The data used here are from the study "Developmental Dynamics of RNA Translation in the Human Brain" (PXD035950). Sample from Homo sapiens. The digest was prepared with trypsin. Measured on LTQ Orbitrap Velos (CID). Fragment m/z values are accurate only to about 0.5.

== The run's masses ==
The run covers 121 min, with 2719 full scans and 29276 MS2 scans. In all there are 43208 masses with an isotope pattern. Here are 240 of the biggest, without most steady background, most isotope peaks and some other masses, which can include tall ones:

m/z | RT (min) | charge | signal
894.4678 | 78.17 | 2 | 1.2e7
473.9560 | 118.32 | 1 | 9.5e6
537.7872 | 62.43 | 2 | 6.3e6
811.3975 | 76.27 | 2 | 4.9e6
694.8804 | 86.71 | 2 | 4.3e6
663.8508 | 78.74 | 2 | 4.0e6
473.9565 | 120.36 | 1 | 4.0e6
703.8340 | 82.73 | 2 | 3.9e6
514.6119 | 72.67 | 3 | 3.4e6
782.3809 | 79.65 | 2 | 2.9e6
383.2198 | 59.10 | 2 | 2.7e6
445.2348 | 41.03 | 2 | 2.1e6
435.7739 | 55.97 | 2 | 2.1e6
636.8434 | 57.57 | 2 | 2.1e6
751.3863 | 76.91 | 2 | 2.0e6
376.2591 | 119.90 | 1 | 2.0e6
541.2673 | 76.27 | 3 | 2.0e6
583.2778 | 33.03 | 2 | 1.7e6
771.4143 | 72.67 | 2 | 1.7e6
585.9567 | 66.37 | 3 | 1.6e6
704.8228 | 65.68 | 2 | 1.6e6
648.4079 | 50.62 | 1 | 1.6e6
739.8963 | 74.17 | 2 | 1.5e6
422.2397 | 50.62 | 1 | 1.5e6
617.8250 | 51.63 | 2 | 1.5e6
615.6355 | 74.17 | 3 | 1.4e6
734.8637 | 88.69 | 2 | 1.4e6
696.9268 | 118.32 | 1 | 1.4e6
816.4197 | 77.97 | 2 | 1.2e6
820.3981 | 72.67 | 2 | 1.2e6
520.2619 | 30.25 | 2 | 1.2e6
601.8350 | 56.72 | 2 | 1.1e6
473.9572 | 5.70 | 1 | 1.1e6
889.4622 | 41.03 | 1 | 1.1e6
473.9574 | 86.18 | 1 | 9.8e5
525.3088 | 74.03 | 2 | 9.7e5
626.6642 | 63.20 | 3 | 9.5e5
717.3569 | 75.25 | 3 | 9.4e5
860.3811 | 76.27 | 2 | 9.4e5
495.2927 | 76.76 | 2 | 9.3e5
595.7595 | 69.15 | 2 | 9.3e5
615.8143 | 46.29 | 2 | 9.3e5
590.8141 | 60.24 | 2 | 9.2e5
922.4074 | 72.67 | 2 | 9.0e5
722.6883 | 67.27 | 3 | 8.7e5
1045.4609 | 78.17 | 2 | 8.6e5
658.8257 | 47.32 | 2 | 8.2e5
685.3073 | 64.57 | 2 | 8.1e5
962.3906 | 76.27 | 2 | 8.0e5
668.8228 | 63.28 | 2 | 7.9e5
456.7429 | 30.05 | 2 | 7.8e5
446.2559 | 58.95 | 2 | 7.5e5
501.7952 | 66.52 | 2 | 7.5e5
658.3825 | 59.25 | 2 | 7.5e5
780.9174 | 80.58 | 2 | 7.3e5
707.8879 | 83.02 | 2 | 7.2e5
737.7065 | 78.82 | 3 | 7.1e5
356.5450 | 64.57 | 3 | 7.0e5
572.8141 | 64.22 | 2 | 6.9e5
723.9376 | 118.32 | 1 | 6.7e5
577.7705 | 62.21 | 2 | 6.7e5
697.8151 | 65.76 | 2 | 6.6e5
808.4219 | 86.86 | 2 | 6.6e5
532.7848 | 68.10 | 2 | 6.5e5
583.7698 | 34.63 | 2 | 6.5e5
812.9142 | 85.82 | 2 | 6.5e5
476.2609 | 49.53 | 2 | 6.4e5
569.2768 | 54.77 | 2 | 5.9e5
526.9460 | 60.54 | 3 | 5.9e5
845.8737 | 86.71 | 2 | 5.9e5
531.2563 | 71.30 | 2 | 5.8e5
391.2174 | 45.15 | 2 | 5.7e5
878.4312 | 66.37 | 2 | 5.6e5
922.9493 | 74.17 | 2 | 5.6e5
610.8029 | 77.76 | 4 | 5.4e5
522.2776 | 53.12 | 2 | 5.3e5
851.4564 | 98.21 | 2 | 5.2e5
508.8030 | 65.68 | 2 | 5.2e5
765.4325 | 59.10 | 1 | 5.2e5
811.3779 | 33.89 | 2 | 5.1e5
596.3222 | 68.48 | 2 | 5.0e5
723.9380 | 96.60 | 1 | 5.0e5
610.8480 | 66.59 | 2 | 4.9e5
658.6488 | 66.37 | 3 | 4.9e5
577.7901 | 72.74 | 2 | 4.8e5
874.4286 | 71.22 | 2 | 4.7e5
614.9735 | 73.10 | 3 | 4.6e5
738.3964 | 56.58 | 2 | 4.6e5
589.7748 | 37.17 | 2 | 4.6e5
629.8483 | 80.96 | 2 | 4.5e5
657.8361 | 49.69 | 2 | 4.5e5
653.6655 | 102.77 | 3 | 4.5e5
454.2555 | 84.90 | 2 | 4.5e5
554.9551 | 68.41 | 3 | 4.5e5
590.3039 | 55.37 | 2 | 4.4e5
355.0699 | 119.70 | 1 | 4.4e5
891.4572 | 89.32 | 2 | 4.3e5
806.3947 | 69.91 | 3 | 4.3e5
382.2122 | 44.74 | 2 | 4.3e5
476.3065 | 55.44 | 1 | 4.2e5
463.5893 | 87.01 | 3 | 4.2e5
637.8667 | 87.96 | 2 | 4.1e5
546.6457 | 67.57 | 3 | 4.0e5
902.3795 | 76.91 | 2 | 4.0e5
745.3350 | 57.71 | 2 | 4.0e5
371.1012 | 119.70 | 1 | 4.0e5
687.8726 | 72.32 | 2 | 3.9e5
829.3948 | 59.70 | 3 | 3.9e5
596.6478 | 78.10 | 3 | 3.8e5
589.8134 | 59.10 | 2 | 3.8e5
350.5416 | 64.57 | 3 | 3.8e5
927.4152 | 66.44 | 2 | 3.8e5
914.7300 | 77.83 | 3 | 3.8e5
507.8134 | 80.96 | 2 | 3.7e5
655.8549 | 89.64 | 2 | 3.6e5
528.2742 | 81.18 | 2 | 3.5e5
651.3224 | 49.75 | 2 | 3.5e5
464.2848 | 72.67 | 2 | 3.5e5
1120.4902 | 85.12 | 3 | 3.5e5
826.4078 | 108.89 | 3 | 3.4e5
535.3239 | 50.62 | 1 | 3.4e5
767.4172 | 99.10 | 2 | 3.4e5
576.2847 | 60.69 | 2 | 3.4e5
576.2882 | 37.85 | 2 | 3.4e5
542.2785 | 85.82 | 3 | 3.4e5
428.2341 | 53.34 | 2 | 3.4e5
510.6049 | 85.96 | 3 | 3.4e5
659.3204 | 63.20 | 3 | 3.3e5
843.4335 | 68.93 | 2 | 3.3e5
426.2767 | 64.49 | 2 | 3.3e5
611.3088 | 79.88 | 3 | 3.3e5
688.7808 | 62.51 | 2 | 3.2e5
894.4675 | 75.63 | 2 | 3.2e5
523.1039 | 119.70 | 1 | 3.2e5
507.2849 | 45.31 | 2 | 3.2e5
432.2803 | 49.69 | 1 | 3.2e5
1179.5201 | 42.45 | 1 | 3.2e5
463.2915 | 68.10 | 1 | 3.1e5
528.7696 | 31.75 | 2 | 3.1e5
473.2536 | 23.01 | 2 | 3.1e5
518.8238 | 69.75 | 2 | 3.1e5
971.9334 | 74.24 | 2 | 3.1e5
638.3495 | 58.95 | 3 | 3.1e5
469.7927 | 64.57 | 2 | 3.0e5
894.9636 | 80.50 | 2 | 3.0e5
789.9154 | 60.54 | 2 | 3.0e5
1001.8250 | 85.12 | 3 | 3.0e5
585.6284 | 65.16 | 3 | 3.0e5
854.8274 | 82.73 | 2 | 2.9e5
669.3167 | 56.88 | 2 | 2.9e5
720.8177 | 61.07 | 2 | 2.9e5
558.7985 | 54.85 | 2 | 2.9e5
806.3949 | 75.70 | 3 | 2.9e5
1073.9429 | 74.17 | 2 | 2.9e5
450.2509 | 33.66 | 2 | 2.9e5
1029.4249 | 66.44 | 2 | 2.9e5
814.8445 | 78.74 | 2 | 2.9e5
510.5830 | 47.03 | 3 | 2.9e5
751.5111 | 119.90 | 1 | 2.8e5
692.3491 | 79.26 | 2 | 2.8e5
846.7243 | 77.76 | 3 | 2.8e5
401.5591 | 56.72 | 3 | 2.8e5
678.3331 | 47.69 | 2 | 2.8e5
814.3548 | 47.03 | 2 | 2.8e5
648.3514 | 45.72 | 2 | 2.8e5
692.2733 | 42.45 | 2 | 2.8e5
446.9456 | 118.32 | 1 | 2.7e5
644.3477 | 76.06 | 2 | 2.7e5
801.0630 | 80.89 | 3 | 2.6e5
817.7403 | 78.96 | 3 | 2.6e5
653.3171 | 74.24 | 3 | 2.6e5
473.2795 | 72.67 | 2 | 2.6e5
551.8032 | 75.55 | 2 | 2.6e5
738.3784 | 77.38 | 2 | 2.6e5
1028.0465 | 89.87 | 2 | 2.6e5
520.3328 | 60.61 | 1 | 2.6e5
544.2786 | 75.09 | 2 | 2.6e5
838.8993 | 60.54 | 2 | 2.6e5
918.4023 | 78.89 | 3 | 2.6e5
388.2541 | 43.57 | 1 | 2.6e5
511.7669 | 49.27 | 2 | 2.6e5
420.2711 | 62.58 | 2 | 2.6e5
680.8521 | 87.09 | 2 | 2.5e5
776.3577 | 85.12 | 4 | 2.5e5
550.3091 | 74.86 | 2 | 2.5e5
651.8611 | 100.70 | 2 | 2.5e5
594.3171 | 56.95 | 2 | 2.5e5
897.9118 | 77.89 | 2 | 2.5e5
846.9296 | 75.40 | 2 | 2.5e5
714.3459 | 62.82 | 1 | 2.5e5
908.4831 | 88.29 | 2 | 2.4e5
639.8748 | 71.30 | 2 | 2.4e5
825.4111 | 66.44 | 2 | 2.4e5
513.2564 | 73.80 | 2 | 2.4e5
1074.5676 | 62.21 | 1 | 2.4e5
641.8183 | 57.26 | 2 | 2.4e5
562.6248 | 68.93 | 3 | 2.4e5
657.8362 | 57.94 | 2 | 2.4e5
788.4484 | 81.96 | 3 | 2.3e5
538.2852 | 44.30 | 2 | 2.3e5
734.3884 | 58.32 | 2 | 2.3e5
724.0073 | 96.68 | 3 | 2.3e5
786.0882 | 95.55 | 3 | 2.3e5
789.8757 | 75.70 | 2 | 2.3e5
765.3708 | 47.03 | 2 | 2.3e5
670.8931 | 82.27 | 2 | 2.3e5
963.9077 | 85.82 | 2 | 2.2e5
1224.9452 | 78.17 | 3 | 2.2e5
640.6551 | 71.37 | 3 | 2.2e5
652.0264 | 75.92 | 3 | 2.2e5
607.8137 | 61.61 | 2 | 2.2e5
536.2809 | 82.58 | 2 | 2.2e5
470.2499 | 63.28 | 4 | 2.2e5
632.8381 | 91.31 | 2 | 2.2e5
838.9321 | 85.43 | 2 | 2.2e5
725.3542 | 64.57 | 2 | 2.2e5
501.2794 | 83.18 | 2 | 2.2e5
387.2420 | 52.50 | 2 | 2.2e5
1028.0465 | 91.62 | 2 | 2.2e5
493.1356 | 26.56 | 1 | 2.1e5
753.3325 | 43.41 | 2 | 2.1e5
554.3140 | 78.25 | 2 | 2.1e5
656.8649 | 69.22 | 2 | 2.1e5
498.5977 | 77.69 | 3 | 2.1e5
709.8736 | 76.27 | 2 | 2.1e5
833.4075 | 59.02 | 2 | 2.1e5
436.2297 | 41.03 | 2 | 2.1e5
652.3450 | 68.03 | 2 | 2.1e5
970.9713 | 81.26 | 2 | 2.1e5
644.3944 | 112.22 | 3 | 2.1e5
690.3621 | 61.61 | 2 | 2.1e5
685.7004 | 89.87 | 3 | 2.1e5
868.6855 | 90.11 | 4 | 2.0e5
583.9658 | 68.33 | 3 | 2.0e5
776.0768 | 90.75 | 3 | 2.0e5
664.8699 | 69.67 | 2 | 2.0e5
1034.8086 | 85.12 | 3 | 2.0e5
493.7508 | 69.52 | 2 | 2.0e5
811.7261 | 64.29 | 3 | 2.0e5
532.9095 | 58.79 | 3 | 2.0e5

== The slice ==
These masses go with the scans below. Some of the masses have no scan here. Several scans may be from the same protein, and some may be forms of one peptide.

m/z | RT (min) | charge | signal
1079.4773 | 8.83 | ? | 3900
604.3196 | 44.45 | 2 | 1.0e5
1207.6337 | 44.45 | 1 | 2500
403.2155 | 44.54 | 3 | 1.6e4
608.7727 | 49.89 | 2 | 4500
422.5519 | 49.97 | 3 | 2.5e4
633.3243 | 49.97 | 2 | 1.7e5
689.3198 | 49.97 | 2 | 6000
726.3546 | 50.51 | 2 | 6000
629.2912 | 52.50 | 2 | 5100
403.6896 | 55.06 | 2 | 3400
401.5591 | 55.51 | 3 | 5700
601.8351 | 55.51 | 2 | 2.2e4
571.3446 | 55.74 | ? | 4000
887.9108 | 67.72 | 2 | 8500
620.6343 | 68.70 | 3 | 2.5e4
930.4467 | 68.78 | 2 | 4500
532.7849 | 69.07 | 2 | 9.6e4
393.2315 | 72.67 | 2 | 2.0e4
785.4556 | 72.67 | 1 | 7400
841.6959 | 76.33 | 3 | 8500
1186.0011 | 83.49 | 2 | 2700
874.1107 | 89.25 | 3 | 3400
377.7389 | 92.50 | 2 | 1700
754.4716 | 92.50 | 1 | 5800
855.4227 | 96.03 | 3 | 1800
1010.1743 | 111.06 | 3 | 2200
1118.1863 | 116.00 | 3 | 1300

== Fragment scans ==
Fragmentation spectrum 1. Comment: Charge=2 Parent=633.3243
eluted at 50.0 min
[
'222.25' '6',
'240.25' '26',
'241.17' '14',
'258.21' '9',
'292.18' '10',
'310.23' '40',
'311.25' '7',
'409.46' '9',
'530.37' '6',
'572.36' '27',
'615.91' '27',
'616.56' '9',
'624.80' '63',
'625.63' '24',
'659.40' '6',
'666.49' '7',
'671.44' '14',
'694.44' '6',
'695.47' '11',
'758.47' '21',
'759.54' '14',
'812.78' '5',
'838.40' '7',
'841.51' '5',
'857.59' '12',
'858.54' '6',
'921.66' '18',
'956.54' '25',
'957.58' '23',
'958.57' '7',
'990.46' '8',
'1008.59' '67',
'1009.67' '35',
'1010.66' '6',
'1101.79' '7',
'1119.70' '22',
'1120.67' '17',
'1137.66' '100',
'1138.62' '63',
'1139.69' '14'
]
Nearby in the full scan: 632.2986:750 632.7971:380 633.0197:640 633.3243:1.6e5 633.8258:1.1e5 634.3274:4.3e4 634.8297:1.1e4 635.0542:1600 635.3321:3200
Peak identities: y2 = 310.23 | y3 = 409.46 | y4 = 572.36 | y5 = 671.44 | y6 = 758.47 | y7 = 921.66 | y8 = 1008.59 | y9 = 1137.66 | b2 = 258.21 | b6 = 694.44 | b7 = 857.59 | b8 = 956.54 | b9 = 1119.70 | y2-18 = 292.18 | y8-18 = 990.46 | b2-18 = 240.25 | a6 = 666.49 | p-18^2 = 624.80 | b7 isotope = 858.54 | y8 isotope = 1009.67 | b9 isotope = 1120.67 | y9 isotope = 1138.62
Match: KESYSVYVYK - secure, 99%

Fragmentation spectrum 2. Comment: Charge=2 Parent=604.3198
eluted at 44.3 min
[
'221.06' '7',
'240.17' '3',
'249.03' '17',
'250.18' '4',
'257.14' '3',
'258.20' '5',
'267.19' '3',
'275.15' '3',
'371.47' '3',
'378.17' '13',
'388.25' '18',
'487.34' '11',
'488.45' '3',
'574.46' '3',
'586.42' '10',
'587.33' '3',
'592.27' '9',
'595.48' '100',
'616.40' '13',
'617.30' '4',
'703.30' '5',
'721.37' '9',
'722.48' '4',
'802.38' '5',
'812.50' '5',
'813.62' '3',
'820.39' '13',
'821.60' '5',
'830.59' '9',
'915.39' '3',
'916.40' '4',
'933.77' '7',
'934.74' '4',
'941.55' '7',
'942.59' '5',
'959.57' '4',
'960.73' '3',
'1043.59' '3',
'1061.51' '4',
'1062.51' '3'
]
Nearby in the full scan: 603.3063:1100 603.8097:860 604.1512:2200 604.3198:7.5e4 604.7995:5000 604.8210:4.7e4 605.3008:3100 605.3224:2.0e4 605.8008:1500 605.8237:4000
Peak identities: y2 = 275.15 | b10 = 1061.51 | y2-17 = 258.20 | b9-18 = 915.39 | b10-18 = 1043.59 | b4 or y3 = 388.25 | y7 or b8 = 820.39 | p-18^2 = 595.48 | b10 isotope = 1062.51
Match: VSSNGIFDLQK - probable, 90%; or VSSNGFIDLQK - outside chance, 5%

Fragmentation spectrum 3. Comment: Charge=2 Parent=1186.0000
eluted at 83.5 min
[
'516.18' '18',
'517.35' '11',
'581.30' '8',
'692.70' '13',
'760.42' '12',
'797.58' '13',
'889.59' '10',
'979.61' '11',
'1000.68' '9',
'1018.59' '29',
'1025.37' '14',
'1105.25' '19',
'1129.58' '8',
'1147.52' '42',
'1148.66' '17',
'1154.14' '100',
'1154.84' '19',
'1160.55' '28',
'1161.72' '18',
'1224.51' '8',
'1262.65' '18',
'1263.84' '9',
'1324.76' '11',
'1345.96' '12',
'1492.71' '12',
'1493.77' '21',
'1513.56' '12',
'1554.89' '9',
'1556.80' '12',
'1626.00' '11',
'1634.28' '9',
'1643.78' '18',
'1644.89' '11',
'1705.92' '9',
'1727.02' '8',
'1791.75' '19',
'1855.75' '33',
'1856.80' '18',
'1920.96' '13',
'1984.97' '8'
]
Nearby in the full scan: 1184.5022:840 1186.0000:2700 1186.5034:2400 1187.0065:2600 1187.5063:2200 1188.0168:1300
Peak identities: y6 = 760.42 | y7 = 889.59 | y8 = 1018.59 | y9 = 1147.52 | y10 = 1262.65 | y12 = 1556.80 | y13 = 1643.78 | b5 = 581.30 | b10 = 1224.51 | b15 = 1855.75 | y9-18 = 1129.58 | y9 isotope = 1148.66 | y10 isotope = 1263.84 | y13 isotope = 1644.89 | b15 isotope = 1856.80
Match: [-17.0265]-QPDKEFSFM[+15.9949]DEEEEDEIRV - secure, 99%

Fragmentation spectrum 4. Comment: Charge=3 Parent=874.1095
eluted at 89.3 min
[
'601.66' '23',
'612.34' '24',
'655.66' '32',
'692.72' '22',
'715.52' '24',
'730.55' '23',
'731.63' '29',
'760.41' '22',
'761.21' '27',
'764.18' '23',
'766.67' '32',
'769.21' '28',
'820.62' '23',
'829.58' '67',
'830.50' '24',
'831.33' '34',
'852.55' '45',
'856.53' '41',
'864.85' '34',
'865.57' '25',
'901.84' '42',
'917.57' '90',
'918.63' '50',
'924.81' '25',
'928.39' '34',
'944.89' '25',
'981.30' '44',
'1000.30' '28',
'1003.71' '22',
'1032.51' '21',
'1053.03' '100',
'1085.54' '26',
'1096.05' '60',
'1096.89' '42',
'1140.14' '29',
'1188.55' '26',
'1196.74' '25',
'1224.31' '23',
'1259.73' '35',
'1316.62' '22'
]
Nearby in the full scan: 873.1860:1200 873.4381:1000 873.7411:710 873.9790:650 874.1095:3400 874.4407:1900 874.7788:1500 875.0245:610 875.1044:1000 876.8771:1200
Peak identities: y7 = 820.62 | y13^2 = 766.67 | y16^2 = 901.84 | y17^2 = 944.89 | y20^2 = 1053.03 | y21^2 = 1096.05 | y22^3 = 760.41 | y23^2 = 1196.74 | b14 = 1316.62 | b13^2 or y16^3 = 601.66
Match: LDNSSSGASVVAIDNKIEQAM[+15.9949]DLVK - secure, 99%

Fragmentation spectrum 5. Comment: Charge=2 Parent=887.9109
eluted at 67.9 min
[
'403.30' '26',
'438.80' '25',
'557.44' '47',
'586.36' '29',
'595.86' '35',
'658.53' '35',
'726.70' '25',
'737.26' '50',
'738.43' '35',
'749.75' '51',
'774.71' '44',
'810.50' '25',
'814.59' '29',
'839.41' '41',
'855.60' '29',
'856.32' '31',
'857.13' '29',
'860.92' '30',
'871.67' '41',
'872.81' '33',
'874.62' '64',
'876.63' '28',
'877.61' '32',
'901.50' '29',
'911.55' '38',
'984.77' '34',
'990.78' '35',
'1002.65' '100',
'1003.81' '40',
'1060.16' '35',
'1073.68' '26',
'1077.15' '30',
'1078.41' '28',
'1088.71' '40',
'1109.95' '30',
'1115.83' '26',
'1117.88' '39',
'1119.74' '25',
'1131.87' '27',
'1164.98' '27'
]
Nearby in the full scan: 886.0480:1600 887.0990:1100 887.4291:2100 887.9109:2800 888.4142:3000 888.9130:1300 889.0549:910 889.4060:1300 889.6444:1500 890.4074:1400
Peak identities: y5 = 557.44 | y8 = 874.62 | y10 = 1117.88 | b8 = 901.50 | b9 = 1002.65 | y6 or b6 = 658.53 | b9 isotope = 1003.81
Match: FDGQPINETDTPAQLE - uncertain, 55%

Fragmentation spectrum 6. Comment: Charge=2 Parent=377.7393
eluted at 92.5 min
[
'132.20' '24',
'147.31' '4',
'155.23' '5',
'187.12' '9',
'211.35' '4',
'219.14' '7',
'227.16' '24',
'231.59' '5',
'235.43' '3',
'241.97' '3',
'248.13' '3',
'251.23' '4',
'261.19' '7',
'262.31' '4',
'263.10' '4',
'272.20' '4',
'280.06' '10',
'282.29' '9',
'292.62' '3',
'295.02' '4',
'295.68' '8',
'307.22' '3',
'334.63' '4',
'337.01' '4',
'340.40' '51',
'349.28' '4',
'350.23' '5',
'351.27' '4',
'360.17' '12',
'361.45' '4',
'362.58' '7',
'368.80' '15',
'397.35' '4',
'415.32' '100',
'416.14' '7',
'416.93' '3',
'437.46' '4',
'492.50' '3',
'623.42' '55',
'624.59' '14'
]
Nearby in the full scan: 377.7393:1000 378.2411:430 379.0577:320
Peak identities: y1 = 132.20 | y2 = 261.19 | y4 = 415.32 | b2 = 227.16 | b3 = 340.40 | b4 = 437.46 | b6 = 623.42 | y4-18 = 397.35 | p-18^2 = 368.80 | y4 isotope = 416.14 | b6 isotope = 624.59
Match: LLLPGEL - secure, 98%

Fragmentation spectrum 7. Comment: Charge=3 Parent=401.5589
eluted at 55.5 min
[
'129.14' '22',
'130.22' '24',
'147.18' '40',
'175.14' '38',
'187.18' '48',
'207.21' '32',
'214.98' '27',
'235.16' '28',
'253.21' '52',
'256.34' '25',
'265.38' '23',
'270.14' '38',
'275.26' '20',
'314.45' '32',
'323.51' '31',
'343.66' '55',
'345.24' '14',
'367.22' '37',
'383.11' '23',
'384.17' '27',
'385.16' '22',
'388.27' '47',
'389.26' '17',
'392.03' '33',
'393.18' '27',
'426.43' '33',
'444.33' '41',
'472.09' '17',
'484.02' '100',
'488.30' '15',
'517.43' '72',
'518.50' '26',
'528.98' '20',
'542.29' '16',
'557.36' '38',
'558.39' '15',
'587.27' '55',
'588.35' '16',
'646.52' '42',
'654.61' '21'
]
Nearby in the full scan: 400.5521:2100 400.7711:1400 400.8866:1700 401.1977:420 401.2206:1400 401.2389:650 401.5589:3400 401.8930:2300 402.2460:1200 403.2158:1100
Peak identities: y1 = 147.18 | y2 = 275.26 | y3 = 388.27 | y4 = 517.43 | y5 = 646.52 | b4 = 444.33 | b5 = 557.36 | b6^2 = 343.66 | y1-18 = 129.14 | b9^2 or y9-18^2 = 528.98 | y3 isotope = 389.26 | y4 isotope = 518.50 | b5 isotope = 558.39
Match: KDLSLEEIQK - probable, 90%

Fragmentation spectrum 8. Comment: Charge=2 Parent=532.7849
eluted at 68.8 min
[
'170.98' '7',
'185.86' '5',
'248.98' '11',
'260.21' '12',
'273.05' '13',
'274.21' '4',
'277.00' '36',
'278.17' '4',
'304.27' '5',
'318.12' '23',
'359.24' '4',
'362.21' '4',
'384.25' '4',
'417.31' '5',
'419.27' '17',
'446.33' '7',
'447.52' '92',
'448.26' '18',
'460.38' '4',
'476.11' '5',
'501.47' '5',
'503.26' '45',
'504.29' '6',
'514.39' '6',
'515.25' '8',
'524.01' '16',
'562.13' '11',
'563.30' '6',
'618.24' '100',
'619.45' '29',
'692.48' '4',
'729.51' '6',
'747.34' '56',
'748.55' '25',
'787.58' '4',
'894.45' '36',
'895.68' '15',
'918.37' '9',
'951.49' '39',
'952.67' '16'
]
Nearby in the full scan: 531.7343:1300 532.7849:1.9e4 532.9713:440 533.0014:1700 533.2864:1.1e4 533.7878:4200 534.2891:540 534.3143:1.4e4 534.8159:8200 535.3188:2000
Peak identities: y2 = 260.21 | y3 = 359.24 | y4 = 446.33 | y5 = 503.26 | y6 = 618.24 | y7 = 747.34 | y8 = 894.45 | y9 = 951.49 | y9^2 = 476.11 | b2 = 170.98 | b3 = 318.12 | b5 = 562.13 | b9 = 918.37 | y7-18 = 729.51 | a4 = 419.27 | y8^2 or b4 = 447.52 | p-18^2 = 524.01 | y5 isotope = 504.29 | y9 isotope = 952.67
Match: LGFEDGSVLK - secure, 99%

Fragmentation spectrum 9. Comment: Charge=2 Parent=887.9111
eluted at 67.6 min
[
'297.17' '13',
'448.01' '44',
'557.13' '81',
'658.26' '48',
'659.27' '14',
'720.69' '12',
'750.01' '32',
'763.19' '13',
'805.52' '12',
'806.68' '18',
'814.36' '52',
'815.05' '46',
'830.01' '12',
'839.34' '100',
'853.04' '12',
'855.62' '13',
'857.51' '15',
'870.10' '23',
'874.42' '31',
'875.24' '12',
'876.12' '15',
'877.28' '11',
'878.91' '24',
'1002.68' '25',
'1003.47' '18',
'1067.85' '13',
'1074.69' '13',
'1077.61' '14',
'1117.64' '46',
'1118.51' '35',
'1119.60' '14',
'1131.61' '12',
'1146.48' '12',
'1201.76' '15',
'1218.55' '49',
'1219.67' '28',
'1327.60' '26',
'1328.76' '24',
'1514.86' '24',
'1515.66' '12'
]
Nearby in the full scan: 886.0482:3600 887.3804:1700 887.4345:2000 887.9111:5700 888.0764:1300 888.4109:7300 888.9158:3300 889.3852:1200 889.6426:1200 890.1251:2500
Peak identities: y5 = 557.13 | y8 = 874.42 | y10 = 1117.64 | y12 = 1327.60 | b4 = 448.01 | b9 = 1002.68 | b11 = 1218.55 | b14 = 1514.86 | y8-17 = 857.51 | y6 or b6 = 658.26 | p-18^2 = 878.91 | y8 isotope = 875.24 | y10 isotope = 1118.51 | b11 isotope = 1219.67 | y12 isotope = 1328.76 | b14 isotope = 1515.66
Match: FDGQPINETDTPAQLE - secure, 99%

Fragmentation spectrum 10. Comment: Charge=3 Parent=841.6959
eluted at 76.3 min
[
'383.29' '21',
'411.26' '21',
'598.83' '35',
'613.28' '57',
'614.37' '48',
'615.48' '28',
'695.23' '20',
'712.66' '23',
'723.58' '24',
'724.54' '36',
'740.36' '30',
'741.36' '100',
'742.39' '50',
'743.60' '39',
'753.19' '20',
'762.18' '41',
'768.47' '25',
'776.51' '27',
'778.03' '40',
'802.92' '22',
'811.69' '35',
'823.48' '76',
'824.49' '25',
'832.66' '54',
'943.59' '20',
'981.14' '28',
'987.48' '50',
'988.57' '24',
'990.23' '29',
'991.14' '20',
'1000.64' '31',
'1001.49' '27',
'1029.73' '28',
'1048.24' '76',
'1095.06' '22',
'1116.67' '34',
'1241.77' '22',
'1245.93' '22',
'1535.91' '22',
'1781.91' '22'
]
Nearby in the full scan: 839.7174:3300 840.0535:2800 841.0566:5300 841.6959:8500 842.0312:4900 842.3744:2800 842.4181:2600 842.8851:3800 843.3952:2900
Peak identities: no ion series assigned
Match: unassigned

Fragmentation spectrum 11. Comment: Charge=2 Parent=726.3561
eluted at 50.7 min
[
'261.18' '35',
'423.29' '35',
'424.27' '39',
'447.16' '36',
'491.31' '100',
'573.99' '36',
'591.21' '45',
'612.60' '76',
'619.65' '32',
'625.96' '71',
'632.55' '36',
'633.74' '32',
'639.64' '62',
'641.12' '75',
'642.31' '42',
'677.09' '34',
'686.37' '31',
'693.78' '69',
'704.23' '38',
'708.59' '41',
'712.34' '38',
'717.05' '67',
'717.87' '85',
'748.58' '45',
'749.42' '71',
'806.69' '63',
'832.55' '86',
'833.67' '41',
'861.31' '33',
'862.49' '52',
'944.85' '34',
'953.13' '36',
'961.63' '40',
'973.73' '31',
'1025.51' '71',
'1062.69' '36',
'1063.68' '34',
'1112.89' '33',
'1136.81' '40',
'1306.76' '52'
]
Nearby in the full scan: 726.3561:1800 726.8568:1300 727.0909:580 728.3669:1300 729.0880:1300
Peak identities: y2 = 261.18 | y4 = 491.31 | y6 = 749.42 | y7 = 862.49 | y8 = 1025.51 | b7 = 832.55 | b8 = 961.63 | b9 = 1062.69 | b7 isotope = 833.67
Match: AVQQYLEETQ[+0.9840]NK - outside chance, 30%; or AVQ[+0.9840]QYLEETQNK - outside chance, 25%; or AVQQ[+0.9840]YLEETQNK - outside chance, 20%; or AVQQYLEETQN[+0.9840]K - outside chance, 5%

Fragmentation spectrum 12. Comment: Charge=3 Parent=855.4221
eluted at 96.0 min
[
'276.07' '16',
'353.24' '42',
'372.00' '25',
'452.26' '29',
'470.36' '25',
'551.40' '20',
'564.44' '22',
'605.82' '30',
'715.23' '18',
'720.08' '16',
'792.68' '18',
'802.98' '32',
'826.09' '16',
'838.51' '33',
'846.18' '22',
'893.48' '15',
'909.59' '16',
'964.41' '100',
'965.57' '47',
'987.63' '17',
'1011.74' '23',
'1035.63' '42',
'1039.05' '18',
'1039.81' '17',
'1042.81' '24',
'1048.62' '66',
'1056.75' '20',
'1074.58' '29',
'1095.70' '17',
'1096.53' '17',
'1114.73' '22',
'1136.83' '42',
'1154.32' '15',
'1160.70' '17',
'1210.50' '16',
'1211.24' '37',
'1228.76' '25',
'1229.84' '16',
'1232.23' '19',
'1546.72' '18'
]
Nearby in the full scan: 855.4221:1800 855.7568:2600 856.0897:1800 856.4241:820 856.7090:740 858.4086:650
Peak identities: y8 = 964.41 | y9 = 1035.63 | b4 = 470.36 | b11 = 1228.76 | b13^2 = 715.23 | b3-18 = 353.24 | b8-18 = 893.48 | b11-18^2 = 605.82 | y8 isotope = 965.57 | b11 isotope = 1229.84
Match: ELQVPSEQVAFTVTAWDSQTAEK - probable, 90%

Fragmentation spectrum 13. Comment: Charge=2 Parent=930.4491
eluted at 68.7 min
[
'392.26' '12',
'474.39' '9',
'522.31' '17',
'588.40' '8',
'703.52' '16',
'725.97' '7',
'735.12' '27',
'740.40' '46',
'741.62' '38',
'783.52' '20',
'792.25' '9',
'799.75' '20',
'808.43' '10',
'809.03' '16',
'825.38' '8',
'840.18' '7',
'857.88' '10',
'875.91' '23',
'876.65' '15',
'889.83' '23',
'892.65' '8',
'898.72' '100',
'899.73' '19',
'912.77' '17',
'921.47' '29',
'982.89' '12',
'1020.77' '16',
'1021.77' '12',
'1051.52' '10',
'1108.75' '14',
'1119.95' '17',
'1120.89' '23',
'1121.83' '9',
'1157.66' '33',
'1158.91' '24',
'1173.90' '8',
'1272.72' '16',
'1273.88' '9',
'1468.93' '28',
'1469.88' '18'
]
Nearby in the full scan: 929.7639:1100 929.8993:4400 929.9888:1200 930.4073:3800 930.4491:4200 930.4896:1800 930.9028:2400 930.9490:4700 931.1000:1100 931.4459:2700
Peak identities: y4 = 474.39 | y8 = 892.65 | y10 = 1020.77 | y11 = 1157.66 | y12 = 1272.72 | y14 = 1468.93 | y14^2 = 735.12 | y15^2 = 808.43 | b3 = 392.26 | b5 = 588.40 | b6 = 703.52 | y14-18^2 = 725.97 | y15-18^2 = 799.75 | p-18^2 = 921.47 | y10 isotope = 1021.77 | y12 isotope = 1273.88 | y14 isotope = 1469.88
Match: M[+15.9949]PFPVN[+0.9840]HGASSEDTLLK - secure, 98%

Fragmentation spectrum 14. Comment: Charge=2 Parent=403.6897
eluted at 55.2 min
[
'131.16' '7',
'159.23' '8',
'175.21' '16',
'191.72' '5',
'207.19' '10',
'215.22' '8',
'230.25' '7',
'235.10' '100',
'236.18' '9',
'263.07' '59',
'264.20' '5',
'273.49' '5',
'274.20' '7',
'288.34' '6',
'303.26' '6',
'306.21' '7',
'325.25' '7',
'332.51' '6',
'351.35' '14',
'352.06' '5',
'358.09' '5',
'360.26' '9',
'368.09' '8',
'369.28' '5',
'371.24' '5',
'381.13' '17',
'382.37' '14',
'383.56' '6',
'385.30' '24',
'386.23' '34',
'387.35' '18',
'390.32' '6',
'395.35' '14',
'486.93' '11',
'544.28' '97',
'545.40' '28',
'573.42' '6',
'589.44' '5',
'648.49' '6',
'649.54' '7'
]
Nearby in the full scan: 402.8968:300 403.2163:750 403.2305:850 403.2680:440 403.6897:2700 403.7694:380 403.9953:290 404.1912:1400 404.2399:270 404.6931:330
Peak identities: y3 = 390.32 | y5 = 544.28 | b2 = 263.07 | b3 = 360.26 | a2 = 235.10
Match: M[+15.9949]DPGKDK - probable, 85%

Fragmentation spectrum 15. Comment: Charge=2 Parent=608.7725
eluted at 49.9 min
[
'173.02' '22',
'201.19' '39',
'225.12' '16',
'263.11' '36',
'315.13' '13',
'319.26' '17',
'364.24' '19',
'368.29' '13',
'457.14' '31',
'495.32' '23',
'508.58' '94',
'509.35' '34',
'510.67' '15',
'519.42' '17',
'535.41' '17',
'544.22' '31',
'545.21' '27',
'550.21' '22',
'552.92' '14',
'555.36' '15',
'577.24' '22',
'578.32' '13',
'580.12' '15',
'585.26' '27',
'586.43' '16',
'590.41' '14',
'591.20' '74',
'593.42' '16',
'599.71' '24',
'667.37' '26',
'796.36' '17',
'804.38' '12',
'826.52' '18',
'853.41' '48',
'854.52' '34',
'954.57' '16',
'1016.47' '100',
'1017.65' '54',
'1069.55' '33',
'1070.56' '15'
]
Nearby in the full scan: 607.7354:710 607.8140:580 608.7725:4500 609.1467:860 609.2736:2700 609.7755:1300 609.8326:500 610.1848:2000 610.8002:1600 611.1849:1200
Peak identities: y2 = 263.11 | y5 = 667.37 | y6 = 796.36 | y7 = 853.41 | y8 = 1016.47 | y8^2 = 508.58 | b2 = 201.19 | b3 = 364.24 | b5 = 550.21 | b8 = 954.57 | b9 = 1069.55 | b9^2 = 535.41 | p-18^2 = 599.71 | y7 isotope = 854.52 | y8 isotope = 1017.65 | b9 isotope = 1070.56
Match: SIYGEKFEDE - secure, 99%

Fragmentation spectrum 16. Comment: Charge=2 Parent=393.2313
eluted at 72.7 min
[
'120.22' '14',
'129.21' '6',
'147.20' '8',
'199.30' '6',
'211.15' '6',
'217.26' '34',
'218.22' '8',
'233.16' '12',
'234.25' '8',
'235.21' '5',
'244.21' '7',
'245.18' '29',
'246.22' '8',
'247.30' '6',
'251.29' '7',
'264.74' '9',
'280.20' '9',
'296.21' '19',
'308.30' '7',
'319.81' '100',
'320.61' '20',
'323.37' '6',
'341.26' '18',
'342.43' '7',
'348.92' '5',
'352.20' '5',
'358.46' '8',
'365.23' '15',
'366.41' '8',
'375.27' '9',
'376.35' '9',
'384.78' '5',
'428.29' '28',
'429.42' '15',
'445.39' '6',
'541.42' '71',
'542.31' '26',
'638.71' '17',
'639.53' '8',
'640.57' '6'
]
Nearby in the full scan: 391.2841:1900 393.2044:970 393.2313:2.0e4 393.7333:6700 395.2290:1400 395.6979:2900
Peak identities: y1 = 147.20 | y2 = 244.21 | y3 = 341.26 | y4 = 428.29 | y5 = 541.42 | y6^2 = 319.81 | b2 = 245.18 | b4 = 445.39 | y1-18 = 129.21 | y3-18 = 323.37 | a2 = 217.26
Match: FPLSPPK - secure, 99%

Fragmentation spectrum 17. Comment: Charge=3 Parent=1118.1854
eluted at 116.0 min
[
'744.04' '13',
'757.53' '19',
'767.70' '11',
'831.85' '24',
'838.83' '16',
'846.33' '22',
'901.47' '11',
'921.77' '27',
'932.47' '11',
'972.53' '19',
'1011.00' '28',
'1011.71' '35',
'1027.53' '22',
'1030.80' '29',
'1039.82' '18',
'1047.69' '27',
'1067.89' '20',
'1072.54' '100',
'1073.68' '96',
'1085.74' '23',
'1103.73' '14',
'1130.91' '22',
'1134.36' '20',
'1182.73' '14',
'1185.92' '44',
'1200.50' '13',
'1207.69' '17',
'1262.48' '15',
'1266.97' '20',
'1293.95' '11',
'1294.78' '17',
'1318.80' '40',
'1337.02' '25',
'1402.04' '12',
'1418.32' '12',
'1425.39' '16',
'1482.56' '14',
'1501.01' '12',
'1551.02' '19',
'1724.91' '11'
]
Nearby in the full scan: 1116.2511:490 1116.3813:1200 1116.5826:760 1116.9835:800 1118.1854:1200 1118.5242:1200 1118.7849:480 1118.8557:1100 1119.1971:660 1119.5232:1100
Peak identities: y9 = 1072.54 | y10 = 1185.92 | y18^2 = 1030.80 | y25^2 = 1425.39 | b7 = 831.85 | b10 = 1130.91 | b11 = 1293.95 | b15 = 1724.91 | b23^2 = 1318.80 | b13-18 = 1551.02
Match: NEM[+15.9949]LDIVDAIYQM[+15.9949]VGNTVELPEEENTPEK - probable, 90%

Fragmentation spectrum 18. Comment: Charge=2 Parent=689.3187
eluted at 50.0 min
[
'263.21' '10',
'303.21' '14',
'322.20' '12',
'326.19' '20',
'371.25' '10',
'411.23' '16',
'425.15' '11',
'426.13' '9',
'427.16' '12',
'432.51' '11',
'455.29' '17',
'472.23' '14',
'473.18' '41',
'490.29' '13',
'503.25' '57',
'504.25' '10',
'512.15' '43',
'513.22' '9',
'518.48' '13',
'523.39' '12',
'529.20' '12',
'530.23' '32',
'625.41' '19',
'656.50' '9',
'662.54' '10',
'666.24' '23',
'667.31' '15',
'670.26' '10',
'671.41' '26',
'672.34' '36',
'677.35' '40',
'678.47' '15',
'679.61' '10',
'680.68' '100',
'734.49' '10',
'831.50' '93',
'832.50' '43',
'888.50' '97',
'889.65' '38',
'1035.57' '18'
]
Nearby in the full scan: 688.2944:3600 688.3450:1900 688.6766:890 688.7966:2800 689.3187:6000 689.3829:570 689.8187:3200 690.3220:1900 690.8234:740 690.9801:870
Peak identities: y2 = 322.20 | y4 = 523.39 | y6 = 677.35 | y7 = 734.49 | y8 = 831.50 | y9 = 888.50 | y10 = 1035.57 | y10^2 = 518.48 | b6 = 490.29 | b5-17 = 326.19 | b6-18 = 472.23 | b6-17 = 473.18 | b7-18 = 529.20 | b7-17 = 530.23 | p-18^2 = 680.68 | y6 isotope = 678.47 | y8 isotope = 832.50 | y9 isotope = 889.65
Match: GGGGNFGPGPGSNFR - secure, 99%

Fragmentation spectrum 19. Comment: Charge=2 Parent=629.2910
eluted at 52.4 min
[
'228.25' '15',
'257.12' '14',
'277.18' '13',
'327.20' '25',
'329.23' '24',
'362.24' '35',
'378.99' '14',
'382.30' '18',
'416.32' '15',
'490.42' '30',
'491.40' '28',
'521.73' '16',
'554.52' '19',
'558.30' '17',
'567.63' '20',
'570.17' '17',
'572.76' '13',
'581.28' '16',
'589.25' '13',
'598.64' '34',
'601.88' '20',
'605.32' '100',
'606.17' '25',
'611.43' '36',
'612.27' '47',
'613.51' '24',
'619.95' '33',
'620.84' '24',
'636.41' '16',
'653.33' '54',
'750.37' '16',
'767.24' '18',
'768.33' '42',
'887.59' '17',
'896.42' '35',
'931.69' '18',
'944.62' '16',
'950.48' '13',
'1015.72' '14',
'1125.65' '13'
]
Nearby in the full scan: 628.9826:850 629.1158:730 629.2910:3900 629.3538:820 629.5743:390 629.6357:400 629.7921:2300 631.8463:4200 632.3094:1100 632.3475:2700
Peak identities: y4 = 362.24 | y6 = 605.32 | y7 = 768.33 | b2 = 228.25 | b3 = 327.20 | b4 = 490.42 | b5 = 653.33 | b7 = 896.42 | b10 = 1125.65 | b5-17 = 636.41 | b8-17 = 950.48 | b6-17 or y7-18 = 750.37 | p-18^2 = 619.95 | y6 isotope = 606.17
Match: INVYYNEATGN - secure, 99%

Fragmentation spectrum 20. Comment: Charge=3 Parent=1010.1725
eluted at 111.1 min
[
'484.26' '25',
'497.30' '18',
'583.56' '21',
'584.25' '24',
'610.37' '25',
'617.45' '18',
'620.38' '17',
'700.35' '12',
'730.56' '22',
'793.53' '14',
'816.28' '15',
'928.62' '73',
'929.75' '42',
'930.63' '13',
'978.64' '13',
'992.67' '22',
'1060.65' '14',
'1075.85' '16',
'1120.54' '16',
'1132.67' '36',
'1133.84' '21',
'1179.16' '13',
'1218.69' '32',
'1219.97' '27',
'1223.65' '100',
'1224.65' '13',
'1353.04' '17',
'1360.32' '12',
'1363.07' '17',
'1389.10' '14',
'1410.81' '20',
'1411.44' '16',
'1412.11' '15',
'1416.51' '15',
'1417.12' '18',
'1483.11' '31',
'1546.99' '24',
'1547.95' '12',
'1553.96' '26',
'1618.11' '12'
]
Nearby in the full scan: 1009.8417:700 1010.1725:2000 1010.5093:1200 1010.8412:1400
Peak identities: y5 = 617.45 | y8 = 928.62 | y10 = 1132.67 | y12 = 1410.81 | y23^2 = 1223.65 | y23^3 = 816.28 | y26^2 = 1417.12 | b9^2 = 497.30 | b26^2 = 1360.32 | y8 isotope = 929.75 | y10 isotope = 1133.84
Match: VPEEQPPN[+0.9840]TLIGSLAADYGFPDVGHLYK - uncertain, 45%

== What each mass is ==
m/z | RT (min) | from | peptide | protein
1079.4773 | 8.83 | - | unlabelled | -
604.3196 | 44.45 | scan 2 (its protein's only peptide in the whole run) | VSSNGIFDLQK | MCTP2 (rests on one peptide)
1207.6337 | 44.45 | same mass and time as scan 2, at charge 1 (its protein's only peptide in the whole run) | VSSNGIFDLQK | MCTP2 (rests on one peptide)
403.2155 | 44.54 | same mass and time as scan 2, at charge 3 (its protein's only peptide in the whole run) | VSSNGIFDLQK | MCTP2 (rests on one peptide)
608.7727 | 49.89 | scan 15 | SIYGEKFEDE | PPIA (or a close relative)
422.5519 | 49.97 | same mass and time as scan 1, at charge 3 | KESYSVYVYK | H2BC5 (or a close relative)
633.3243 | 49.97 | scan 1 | KESYSVYVYK | H2BC5 (or a close relative)
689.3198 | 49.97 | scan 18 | GGGGNFGPGPGSNFR | HNRNPA2B1
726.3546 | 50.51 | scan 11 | AVQQYLEETQ[+0.9840]NK (only a guess) | AKAP7, if the peptide is right
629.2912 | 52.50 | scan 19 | INVYYNEATGN | TUBB2B
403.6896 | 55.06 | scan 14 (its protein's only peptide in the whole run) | M[+15.9949]DPGKDK | ERCC1 (rests on one peptide)
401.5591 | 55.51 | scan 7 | KDLSLEEIQK | STMN1 (or a close relative)
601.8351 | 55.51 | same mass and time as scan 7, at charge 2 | KDLSLEEIQK | STMN1 (or a close relative)
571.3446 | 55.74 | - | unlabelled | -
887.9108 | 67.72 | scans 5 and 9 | FDGQPINETDTPAQLE | SUMO3 (or a close relative)
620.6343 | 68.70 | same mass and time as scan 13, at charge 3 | M[+15.9949]PFPVN[+0.9840]HGASSEDTLLK | UCHL1
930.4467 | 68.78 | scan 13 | M[+15.9949]PFPVN[+0.9840]HGASSEDTLLK | UCHL1
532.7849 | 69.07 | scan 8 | LGFEDGSVLK | UCHL1
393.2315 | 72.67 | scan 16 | FPLSPPK | STMN1
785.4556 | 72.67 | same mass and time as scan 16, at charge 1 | FPLSPPK | STMN1
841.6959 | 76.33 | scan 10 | unlabelled | -
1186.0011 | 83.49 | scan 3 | [-17.0265]-QPDKEFSFM[+15.9949]DEEEEDEIRV | CDC42EP4
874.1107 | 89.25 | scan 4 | LDNSSSGASVVAIDNKIEQAM[+15.9949]DLVK | TSC22D1
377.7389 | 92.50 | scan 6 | LLLPGEL | H2BC5 (or a close relative)
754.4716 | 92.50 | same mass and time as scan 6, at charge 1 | LLLPGEL | H2BC5 (or a close relative)
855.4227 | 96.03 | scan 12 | ELQVPSEQVAFTVTAWDSQTAEK | CDH4
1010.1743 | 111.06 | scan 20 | VPEEQPPN[+0.9840]TLIGSLAADYGFPDVGHLYK (only a guess) | PCDH1, if the peptide is right
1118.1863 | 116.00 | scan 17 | NEM[+15.9949]LDIVDAIYQM[+15.9949]VGNTVELPEEENTPEK | NCS1

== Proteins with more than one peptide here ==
- Scans 1 and 6: 2 peptides of Histone H2B type 1-D (H2BC5, P58876). These scans cover residues 35-44 and 101-107 of its 126 residues. Each could also come from a close relative.
- Scans 7 and 16: 2 peptides of Stathmin (STMN1, P16949). These scans cover residues 35-41 and 43-52 of its 149 residues. 1 of the peptides could also come from a close relative.
- Scans 8 and 13: 2 peptides of Ubiquitin carboxyl-terminal hydrolase isozyme L1 (UCHL1, P09936). These scans cover residues 106-115 and 179-195 of its 223 residues.